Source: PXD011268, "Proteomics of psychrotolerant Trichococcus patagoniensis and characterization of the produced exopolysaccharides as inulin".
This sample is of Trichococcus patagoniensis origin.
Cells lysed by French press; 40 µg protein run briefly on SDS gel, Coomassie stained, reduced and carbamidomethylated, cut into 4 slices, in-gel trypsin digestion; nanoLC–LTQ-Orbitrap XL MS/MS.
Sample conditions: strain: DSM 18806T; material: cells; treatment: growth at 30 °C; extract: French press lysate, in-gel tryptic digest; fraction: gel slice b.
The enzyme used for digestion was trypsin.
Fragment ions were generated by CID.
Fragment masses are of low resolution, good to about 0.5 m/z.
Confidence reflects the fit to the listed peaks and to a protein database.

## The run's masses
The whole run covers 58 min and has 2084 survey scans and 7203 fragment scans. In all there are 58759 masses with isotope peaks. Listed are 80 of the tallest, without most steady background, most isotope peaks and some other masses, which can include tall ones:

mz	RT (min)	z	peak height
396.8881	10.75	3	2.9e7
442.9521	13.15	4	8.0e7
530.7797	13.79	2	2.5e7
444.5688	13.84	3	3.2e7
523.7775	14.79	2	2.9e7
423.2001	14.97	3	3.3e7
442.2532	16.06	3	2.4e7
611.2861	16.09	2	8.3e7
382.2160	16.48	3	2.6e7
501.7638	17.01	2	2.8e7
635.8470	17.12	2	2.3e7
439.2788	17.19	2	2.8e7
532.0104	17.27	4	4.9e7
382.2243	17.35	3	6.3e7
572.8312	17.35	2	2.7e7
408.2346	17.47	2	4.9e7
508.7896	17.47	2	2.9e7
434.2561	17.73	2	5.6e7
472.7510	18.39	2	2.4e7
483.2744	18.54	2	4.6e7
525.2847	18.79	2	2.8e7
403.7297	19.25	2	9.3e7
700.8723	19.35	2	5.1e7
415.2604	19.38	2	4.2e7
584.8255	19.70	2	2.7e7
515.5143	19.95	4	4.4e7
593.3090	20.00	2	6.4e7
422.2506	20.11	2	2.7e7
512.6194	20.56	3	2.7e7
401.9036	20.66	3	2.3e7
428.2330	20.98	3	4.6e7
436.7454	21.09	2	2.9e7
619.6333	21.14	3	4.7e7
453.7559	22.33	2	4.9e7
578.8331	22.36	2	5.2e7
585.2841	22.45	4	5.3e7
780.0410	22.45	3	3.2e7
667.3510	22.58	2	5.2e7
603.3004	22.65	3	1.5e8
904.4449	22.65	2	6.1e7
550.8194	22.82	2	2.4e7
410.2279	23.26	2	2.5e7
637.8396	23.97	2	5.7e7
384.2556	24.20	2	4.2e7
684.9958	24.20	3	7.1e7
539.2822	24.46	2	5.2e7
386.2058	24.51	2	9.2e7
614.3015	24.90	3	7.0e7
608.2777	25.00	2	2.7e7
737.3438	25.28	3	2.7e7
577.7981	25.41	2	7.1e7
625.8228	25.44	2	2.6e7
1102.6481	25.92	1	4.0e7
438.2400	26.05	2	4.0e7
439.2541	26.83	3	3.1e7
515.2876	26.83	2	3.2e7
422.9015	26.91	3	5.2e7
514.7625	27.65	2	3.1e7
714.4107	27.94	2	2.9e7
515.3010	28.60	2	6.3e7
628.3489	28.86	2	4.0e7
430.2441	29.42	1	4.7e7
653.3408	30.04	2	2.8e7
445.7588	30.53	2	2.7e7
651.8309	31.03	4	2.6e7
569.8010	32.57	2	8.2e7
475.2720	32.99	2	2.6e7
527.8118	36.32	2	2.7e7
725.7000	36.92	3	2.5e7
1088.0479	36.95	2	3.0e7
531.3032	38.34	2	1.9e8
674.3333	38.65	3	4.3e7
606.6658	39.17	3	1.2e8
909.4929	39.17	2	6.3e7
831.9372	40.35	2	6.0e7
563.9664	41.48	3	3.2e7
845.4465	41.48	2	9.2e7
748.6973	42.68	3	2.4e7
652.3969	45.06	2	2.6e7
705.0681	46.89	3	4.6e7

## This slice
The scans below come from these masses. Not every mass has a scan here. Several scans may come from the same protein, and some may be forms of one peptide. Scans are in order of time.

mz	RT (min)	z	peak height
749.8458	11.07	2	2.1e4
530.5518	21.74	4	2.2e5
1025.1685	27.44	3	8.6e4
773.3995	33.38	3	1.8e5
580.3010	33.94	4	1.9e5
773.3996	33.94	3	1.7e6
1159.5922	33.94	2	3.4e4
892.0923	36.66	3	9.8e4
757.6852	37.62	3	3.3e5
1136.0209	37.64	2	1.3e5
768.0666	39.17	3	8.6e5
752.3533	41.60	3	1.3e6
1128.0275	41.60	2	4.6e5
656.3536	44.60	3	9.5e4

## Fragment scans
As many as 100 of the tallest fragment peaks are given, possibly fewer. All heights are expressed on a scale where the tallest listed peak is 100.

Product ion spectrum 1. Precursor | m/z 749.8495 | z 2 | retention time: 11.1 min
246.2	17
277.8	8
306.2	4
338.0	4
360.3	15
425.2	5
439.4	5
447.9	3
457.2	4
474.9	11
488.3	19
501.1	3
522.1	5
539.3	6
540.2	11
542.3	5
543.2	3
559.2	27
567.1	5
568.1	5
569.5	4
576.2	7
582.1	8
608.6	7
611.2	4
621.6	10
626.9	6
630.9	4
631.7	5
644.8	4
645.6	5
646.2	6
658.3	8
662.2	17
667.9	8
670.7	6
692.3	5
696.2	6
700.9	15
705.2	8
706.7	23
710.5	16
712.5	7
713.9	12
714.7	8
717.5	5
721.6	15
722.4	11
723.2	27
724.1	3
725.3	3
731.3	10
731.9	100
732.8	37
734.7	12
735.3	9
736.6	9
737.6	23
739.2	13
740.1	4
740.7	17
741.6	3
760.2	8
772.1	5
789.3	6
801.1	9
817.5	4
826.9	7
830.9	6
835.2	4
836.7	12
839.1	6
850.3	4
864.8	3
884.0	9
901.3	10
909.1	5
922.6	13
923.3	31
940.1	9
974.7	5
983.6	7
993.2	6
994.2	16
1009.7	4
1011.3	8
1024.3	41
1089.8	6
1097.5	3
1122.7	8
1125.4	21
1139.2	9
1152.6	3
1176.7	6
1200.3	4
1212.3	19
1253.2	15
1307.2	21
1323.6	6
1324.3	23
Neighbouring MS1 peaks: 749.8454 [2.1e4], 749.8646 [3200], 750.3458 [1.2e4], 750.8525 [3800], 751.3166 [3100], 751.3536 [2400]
Matched peaks: 246.2 (y2) | 360.3 (y3) | 488.3 (y4) | 923.3 (y8) | 1024.3 (y9) | 1125.4 (y10) | 1212.3 (y11) | 474.9 (b5) | 576.2 (b6) | 940.1 (b9) | 1011.3 (b10) | 1139.2 (b11) | 1324.3 (b13) | 705.2 (y6-NH3) | 457.2 (b5-H2O) | 646.2 (b7-NH3) | 760.2 (b8-NH3) | 994.2 (b10-NH3) | 559.2 (y5 or b6-NH3) | 740.7 (precursor-H2O²⁺)
First choice: SAQSTTSNYAQNAR (firm)
From: Amino acid ABC transporter substrate-binding protein (PAAT family) (C8U37_11566, A0A2T5IGN6)

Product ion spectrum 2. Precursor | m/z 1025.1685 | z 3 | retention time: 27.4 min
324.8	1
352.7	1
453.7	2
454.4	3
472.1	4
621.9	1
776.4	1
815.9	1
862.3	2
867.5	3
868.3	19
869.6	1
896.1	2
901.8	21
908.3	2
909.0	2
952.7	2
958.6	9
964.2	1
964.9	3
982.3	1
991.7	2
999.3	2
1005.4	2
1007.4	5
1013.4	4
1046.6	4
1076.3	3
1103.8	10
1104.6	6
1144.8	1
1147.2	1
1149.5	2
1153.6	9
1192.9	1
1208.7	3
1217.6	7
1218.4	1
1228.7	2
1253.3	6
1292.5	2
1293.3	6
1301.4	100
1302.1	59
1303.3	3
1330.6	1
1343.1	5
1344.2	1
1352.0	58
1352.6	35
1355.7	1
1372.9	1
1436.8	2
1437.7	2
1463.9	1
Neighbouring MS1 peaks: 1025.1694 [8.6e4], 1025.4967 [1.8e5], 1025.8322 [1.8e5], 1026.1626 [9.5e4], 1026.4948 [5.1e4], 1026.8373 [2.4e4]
Matched peaks: 1005.4 (y10) | 1076.3 (y11) | 964.9 (y20²⁺) | 1046.6 (y21²⁺) | 1103.8 (y22²⁺) | 1153.6 (y23²⁺) | 1217.6 (y24²⁺) | 1253.3 (y25²⁺) | 1301.4 (y26²⁺) | 868.3 (y26³⁺) | 1352.0 (y27²⁺) | 901.8 (y27³⁺) | 1437.7 (y29²⁺) | 958.6 (y29³⁺) | 472.1 (b5) | 867.5 (b9) | 1292.5 (y26-H2O²⁺) | 1343.1 (y27-H2O²⁺)
First choice: EAGITPAQVDYINAHGTSTAANDSGETAAIK (firm)
From: 3-oxoacyl-[acyl-carrier-protein] synthase 2 (C8U37_10974, A0A2T5IKG9)

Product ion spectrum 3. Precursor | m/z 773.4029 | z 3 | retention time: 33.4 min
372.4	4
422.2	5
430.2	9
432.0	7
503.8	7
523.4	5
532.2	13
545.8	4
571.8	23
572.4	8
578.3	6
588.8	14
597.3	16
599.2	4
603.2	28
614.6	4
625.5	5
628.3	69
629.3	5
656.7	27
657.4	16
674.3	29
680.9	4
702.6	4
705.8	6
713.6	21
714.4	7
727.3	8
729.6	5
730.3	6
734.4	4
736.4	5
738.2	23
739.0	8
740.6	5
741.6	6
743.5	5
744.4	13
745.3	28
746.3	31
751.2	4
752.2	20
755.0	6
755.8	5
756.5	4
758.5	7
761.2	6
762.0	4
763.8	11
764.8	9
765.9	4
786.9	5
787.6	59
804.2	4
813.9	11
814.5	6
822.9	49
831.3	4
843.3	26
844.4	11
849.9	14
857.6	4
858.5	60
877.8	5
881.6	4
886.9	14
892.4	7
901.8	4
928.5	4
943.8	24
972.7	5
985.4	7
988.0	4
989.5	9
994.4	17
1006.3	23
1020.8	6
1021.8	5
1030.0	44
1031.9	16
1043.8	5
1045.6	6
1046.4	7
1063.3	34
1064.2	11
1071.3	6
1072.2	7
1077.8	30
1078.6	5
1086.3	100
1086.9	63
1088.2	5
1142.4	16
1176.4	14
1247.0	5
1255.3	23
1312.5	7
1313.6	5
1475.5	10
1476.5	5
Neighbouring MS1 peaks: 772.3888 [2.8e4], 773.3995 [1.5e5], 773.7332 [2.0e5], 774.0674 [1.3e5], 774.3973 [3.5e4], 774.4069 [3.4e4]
Matched peaks: 603.2 (y6) | 674.3 (y7) | 745.3 (y8) | 892.4 (y9) | 1006.3 (y10) | 1063.3 (y11) | 532.2 (y11²⁺) | 1176.4 (y12) | 588.8 (y12²⁺) | 1475.5 (y15) | 738.2 (y15²⁺) | 1031.9 (y20²⁺) | 597.3 (b5) | 843.3 (b7) | 1071.3 (b9) | 1142.4 (b10) | 571.8 (b10²⁺) | 628.3 (b11²⁺) | 1312.5 (b12) | 656.7 (b12²⁺) | 713.6 (b13²⁺) | 822.9 (b15²⁺) | 858.5 (b16²⁺) | 886.9 (b17²⁺) | 943.8 (b18²⁺) | 994.4 (b19²⁺) | 1030.0 (b20²⁺) | 1086.3 (b21²⁺) | 1046.4 (y11-NH3) | 813.9 (b15-H2O²⁺) | 787.6 (b14²⁺ or y16²⁺) | 844.4 (b7 13C) | 1064.2 (y11 13C) | 1313.6 (b12 13C) | 1476.5 (y15 13C)
First choice: RVPPM(+15.99)FVPMAIGNM(+15.99)AAGNTAIK (firm)
From: 3-oxoacyl-[acyl-carrier-protein] synthase 2 (C8U37_10974, A0A2T5IKG9)

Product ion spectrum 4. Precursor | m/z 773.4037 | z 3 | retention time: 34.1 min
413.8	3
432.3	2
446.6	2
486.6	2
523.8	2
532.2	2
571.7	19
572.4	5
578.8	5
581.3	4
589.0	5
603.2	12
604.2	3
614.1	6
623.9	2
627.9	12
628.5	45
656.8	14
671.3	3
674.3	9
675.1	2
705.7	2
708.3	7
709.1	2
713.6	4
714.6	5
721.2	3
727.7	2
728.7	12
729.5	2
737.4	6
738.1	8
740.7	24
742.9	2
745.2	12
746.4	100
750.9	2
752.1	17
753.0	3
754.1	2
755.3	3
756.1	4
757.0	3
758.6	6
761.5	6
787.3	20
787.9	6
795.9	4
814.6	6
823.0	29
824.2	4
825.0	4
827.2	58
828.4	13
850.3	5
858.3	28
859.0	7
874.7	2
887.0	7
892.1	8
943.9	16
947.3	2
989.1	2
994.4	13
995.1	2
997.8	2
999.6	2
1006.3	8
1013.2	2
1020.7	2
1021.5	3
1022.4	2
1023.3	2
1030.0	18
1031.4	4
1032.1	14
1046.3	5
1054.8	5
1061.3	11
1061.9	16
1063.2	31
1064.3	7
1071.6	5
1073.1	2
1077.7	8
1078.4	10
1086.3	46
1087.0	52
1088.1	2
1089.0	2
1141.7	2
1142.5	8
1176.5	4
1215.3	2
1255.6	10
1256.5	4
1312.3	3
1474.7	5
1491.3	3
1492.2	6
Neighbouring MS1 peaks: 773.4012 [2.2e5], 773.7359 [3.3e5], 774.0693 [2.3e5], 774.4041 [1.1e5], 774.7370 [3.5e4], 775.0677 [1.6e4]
Same precursor as scan 3. A modification may sit on another residue here, which would move the fragments between the two sites. Shared peaks include scan 3's y7, y8, y9, y10, y11, y11²⁺, y12 and y20²⁺.
Matched peaks: 603.2 (y6) | 674.3 (y7) | 745.2 (y8) | 892.1 (y9) | 1006.3 (y10) | 1063.2 (y11) | 532.2 (y11²⁺) | 1176.5 (y12) | 746.4 (y15²⁺) | 795.9 (y16²⁺) | 1032.1 (y20²⁺) | 581.3 (b5) | 827.2 (b7) | 1142.5 (b10) | 571.7 (b10²⁺) | 1255.6 (b11) | 628.5 (b11²⁺) | 656.8 (b12²⁺) | 823.0 (b15²⁺) | 858.3 (b16²⁺) | 943.9 (b18²⁺) | 994.4 (b19²⁺) | 1030.0 (b20²⁺) | 1087.0 (b21²⁺) | 604.2 (y6 13C) | 675.1 (y7 13C) | 828.4 (b7 13C) | 1064.3 (y11 13C) | 1256.5 (b11 13C)
First choice: RVPPMFVPM(+15.99)AIGNM(+15.99)AAGNTAIK (firm)
From: 3-oxoacyl-[acyl-carrier-protein] synthase 2 (C8U37_10974, A0A2T5IKG9)

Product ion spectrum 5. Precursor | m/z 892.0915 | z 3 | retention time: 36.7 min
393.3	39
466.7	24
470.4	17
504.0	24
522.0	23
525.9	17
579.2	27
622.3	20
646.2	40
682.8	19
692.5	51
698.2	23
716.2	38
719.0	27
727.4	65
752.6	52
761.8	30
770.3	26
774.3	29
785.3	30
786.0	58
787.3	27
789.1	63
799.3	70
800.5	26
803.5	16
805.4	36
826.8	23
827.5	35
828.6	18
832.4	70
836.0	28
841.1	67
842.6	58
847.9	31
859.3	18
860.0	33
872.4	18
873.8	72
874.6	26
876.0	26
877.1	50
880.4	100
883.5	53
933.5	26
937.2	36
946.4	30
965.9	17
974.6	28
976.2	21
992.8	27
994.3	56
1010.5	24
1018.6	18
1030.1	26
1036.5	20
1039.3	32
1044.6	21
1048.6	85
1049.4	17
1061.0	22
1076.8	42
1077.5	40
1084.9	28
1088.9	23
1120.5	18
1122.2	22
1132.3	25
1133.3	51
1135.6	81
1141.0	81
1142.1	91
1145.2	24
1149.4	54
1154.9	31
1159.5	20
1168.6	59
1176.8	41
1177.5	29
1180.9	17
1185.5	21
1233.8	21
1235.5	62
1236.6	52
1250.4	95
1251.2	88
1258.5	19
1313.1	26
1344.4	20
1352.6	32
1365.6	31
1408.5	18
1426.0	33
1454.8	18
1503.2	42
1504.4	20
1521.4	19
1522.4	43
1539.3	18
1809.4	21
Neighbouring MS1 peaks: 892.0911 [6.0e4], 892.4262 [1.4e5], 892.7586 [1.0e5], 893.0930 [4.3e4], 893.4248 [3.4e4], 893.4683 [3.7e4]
Matched peaks: 393.3 (y3) | 522.0 (y4) | 579.2 (y5) | 994.3 (y9) | 1454.8 (y14) | 1235.5 (y24²⁺) | 646.2 (b13²⁺) | 761.8 (b15²⁺) | 805.4 (b16²⁺) | 841.1 (b17²⁺) | 1048.6 (b21²⁺) | 1076.8 (b22²⁺) | 1177.5 (b24²⁺) | 1250.4 (b25²⁺) | 719.0 (y14-H2O²⁺) | 774.3 (b8-H2O) | 692.5 (y6 or y13²⁺)
First choice: FGAKGPSM(+15.99)DIVTAC(+57.02)ASATNSIGEAFR (firm)
From: 3-oxoacyl-[acyl-carrier-protein] synthase 2 (C8U37_10974, A0A2T5IKG9)

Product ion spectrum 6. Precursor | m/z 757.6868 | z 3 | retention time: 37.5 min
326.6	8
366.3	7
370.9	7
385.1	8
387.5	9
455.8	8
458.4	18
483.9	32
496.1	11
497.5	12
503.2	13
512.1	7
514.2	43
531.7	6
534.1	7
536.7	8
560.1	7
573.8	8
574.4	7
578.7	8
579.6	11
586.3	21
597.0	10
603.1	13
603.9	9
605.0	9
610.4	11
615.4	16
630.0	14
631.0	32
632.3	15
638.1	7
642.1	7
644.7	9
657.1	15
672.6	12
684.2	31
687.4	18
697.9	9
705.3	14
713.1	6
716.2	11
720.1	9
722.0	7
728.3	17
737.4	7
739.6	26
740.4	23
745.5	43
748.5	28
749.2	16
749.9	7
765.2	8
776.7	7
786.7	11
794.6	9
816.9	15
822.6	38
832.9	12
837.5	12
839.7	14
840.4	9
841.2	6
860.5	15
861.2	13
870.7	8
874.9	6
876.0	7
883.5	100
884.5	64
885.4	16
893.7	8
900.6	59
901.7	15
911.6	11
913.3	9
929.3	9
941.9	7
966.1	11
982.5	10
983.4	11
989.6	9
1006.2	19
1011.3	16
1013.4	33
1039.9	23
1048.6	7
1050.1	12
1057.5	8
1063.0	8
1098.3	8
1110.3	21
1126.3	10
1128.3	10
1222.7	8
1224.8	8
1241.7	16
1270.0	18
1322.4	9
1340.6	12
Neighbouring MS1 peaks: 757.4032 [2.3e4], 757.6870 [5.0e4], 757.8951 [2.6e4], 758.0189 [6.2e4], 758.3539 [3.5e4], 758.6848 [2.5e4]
Matched peaks: 941.9 (y18²⁺) | 716.2 (b7)
First choice: GPSM(+15.99)DIVTAC(+57.02)ASATNSIGEAFR (good)
From: 3-oxoacyl-[acyl-carrier-protein] synthase 2 (C8U37_10974, A0A2T5IKG9)

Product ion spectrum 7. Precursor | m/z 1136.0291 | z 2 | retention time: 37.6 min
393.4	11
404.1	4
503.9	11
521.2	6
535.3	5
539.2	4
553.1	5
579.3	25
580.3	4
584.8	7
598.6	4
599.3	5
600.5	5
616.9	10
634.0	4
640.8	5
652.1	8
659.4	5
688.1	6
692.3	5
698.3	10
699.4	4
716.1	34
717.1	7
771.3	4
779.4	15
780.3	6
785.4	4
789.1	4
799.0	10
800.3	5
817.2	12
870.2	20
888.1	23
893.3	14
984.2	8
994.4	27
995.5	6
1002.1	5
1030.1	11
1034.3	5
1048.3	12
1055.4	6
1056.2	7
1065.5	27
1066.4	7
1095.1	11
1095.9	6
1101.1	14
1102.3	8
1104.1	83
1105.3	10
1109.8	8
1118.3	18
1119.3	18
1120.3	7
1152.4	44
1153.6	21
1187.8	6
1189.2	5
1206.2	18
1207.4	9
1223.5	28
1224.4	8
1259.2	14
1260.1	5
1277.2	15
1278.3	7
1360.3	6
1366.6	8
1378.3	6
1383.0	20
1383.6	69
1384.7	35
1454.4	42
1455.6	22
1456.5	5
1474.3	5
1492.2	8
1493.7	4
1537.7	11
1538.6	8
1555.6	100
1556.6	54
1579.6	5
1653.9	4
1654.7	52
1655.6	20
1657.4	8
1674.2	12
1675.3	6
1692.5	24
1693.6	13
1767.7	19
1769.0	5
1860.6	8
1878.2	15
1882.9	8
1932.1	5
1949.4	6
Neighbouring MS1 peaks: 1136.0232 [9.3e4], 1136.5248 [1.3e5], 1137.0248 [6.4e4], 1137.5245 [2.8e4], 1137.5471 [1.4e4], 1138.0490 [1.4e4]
Against scan 5, the neutral mass is about 403.21 Da lighter. Shared peaks include that scan's y5, y9 and y14.
Matched peaks: 579.3 (y5) | 692.3 (y6) | 779.4 (y7) | 893.3 (y8) | 994.4 (y9) | 1065.5 (y10) | 1152.4 (y11) | 1223.5 (y12) | 1383.6 (y13) | 1454.4 (y14) | 1555.6 (y15) | 1654.7 (y16) | 1767.7 (y17) | 1882.9 (y18) | 503.9 (b5) | 616.9 (b6) | 716.1 (b7) | 817.2 (b8) | 888.1 (b9) | 1048.3 (b10) | 1119.3 (b11) | 1206.2 (b12) | 1378.3 (b14) | 1579.6 (b16) | 1692.5 (b17) | 1366.6 (y13-NH3) | 599.3 (b6-H2O) | 698.3 (b7-H2O) | 870.2 (b9-H2O) | 1030.1 (b10-H2O) | 1360.3 (b14-H2O) | 1474.3 (b15-H2O) | 1860.6 (b19-H2O) | 688.1 (a7) | 789.1 (a8) | 580.3 (y5 13C) | 699.4 (b7-H2O 13C) | 717.1 (b7 13C) | 780.3 (y7 13C) | 995.5 (y9 13C) | 1066.4 (y10 13C) | 1120.3 (b11 13C) | 1153.6 (y11 13C) | 1207.4 (b12 13C) | 1224.4 (y12 13C) | 1384.7 (y13 13C) | 1455.6 (y14 13C) | 1556.6 (y15 13C) | 1655.6 (y16 13C) | 1693.6 (b17 13C)
First choice: GPSM(+15.99)DIVTAC(+57.02)ASATNSIGEAFR (firm)
From: 3-oxoacyl-[acyl-carrier-protein] synthase 2 (C8U37_10974, A0A2T5IKG9)

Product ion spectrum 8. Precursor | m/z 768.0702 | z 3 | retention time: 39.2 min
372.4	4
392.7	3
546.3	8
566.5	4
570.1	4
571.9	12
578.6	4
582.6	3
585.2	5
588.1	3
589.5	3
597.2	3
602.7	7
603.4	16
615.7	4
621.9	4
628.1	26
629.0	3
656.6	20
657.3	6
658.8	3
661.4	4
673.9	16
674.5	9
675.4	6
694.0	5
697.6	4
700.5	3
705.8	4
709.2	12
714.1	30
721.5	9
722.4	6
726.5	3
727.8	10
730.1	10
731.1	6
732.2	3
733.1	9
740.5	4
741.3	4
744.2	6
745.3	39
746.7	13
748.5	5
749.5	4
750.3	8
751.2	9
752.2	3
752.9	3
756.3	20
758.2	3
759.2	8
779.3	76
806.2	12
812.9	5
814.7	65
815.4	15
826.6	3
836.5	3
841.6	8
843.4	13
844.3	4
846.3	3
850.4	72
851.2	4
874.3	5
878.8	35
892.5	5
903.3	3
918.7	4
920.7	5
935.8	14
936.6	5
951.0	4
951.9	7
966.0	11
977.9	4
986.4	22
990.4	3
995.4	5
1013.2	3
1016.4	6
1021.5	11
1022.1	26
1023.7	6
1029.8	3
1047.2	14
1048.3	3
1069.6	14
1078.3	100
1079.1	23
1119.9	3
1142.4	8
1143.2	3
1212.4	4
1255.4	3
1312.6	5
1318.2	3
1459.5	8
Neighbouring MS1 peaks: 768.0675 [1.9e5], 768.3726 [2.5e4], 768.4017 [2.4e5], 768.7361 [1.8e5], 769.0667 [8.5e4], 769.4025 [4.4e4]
Compared with scan 3, this peptide measures about 16.00 Da lighter. Shared peaks include that scan's b7, b11²⁺, b12, b12²⁺, b13²⁺, y6, y7 and y8. Moved by the same mass, divided by the ion's charge: that scan's b15²⁺ to 814.7, b16²⁺ to 850.4, b17²⁺ to 878.8, b18²⁺ to 935.8, b19²⁺ to 986.4.
Matched peaks: 546.3 (y5) | 603.4 (y6) | 674.5 (y7) | 745.3 (y8) | 990.4 (y10) | 1047.2 (y11) | 730.1 (y15²⁺) | 597.2 (b5) | 744.2 (b6) | 843.4 (b7) | 628.1 (b11²⁺) | 1312.6 (b12) | 656.6 (b12²⁺) | 714.1 (b13²⁺) | 779.3 (b14²⁺) | 814.7 (b15²⁺) | 850.4 (b16²⁺) | 878.8 (b17²⁺) | 935.8 (b18²⁺) | 986.4 (b19²⁺) | 1022.1 (b20²⁺) | 1078.3 (b21²⁺) | 721.5 (y15-H2O²⁺) | 1069.6 (b21-H2O²⁺) | 571.9 (b10²⁺ or y12-H2O²⁺) | 806.2 (b15-H2O²⁺ or b15-NH3²⁺) | 844.3 (b7 13C) | 1048.3 (y11 13C)
First choice: RVPPM(+15.99)FVPMAIGNMAAGNTAIK (firm)
From: 3-oxoacyl-[acyl-carrier-protein] synthase 2 (C8U37_10974, A0A2T5IKG9)

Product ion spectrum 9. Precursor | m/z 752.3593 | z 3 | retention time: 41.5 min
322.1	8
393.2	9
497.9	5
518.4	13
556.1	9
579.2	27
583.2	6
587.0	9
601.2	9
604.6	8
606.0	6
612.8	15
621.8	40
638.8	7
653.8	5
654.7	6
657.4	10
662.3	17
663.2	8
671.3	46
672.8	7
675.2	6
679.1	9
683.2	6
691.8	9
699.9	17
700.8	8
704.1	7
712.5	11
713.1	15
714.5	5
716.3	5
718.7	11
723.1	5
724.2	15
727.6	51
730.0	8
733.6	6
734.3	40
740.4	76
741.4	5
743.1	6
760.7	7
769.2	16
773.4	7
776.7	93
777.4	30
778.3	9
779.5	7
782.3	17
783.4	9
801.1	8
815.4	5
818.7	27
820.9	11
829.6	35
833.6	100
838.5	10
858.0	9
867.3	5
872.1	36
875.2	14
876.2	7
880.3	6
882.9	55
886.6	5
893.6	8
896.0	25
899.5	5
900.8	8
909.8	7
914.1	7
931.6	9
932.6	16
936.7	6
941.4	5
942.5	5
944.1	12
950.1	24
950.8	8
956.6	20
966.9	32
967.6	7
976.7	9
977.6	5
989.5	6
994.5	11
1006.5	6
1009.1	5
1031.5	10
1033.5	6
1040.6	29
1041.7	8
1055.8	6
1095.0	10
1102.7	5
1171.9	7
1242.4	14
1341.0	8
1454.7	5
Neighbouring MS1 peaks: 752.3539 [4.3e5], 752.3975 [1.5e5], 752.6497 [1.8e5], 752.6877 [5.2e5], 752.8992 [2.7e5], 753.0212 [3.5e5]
Relative to scan 7, the neutral mass is about 15.99 Da lighter. Shared peaks include scan 7's y5 and y9. Shifted by that mass: that scan's b6 to 601.2, b7 to 699.9, b8 to 801.1, b9 to 872.1.
Matched peaks: 322.1 (y2) | 393.2 (y3) | 579.2 (y5) | 994.5 (y9) | 727.6 (y14²⁺) | 601.2 (b6) | 699.9 (b7) | 801.1 (b8) | 872.1 (b9) | 782.3 (b16²⁺) | 867.3 (b18²⁺) | 931.6 (b19²⁺) | 675.2 (y6-NH3) | 718.7 (y14-H2O²⁺) | 769.2 (y15-H2O²⁺) | 829.6 (b17-H2O²⁺) | 875.2 (y8-H2O or y17-H2O²⁺) | 700.8 (b7 13C)
First choice: GPSMDIVTAC(+57.02)ASATNSIGEAFR (good)
From: 3-oxoacyl-[acyl-carrier-protein] synthase 2 (C8U37_10974, A0A2T5IKG9)

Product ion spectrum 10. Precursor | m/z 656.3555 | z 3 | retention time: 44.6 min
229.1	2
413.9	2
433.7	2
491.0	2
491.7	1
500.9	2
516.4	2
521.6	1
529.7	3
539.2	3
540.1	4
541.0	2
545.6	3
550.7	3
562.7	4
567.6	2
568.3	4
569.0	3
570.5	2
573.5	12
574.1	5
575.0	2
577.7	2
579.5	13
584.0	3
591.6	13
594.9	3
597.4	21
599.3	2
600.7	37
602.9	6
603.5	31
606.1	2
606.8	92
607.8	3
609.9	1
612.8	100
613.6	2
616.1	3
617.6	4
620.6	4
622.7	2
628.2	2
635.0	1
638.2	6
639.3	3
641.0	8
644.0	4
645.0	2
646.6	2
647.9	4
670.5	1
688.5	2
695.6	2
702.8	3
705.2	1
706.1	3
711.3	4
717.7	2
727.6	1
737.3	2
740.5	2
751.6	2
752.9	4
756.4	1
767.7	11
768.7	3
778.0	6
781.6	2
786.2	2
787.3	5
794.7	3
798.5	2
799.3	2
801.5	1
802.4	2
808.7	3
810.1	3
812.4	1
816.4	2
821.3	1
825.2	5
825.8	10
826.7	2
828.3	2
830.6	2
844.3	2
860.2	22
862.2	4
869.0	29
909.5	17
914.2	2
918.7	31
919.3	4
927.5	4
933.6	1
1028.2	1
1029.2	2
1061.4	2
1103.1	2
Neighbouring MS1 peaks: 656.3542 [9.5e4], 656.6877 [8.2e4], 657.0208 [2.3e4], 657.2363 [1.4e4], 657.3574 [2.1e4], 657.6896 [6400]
Matched peaks: none made
First choice: no confident match

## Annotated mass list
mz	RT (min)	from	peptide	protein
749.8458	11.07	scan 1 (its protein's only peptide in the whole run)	SAQSTTSNYAQNAR	Amino acid ABC transporter substrate-binding protein (PAAT family) (A0A2T5IGN6) (rests on one peptide)
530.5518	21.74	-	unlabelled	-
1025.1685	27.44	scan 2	EAGITPAQVDYINAHGTSTAANDSGETAAIK	3-oxoacyl-[acyl-carrier-protein] synthase 2 (A0A2T5IKG9)
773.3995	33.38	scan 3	RVPPM(+15.99)FVPMAIGNM(+15.99)AAGNTAIK	3-oxoacyl-[acyl-carrier-protein] synthase 2 (A0A2T5IKG9)
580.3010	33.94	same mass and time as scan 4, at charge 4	RVPPMFVPM(+15.99)AIGNM(+15.99)AAGNTAIK	3-oxoacyl-[acyl-carrier-protein] synthase 2 (A0A2T5IKG9)
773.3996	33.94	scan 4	RVPPMFVPM(+15.99)AIGNM(+15.99)AAGNTAIK	3-oxoacyl-[acyl-carrier-protein] synthase 2 (A0A2T5IKG9)
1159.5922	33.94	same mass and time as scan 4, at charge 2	RVPPMFVPM(+15.99)AIGNM(+15.99)AAGNTAIK	3-oxoacyl-[acyl-carrier-protein] synthase 2 (A0A2T5IKG9)
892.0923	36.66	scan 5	FGAKGPSM(+15.99)DIVTAC(+57.02)ASATNSIGEAFR	3-oxoacyl-[acyl-carrier-protein] synthase 2 (A0A2T5IKG9)
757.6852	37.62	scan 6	GPSM(+15.99)DIVTAC(+57.02)ASATNSIGEAFR	3-oxoacyl-[acyl-carrier-protein] synthase 2 (A0A2T5IKG9)
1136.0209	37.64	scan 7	GPSM(+15.99)DIVTAC(+57.02)ASATNSIGEAFR	3-oxoacyl-[acyl-carrier-protein] synthase 2 (A0A2T5IKG9)
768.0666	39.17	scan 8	RVPPM(+15.99)FVPMAIGNMAAGNTAIK	3-oxoacyl-[acyl-carrier-protein] synthase 2 (A0A2T5IKG9)
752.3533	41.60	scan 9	GPSMDIVTAC(+57.02)ASATNSIGEAFR	3-oxoacyl-[acyl-carrier-protein] synthase 2 (A0A2T5IKG9)
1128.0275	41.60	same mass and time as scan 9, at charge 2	GPSMDIVTAC(+57.02)ASATNSIGEAFR	3-oxoacyl-[acyl-carrier-protein] synthase 2 (A0A2T5IKG9)
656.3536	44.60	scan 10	unlabelled	-

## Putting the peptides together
- Scans 2, 3, 4, 5, 6, 7, 8 and 9: 4 peptides of 3-oxoacyl-[acyl-carrier-protein] synthase 2 (C8U37_10974, A0A2T5IKG9). These scans cover residues 127-174 and 287-317 of its 411 residues.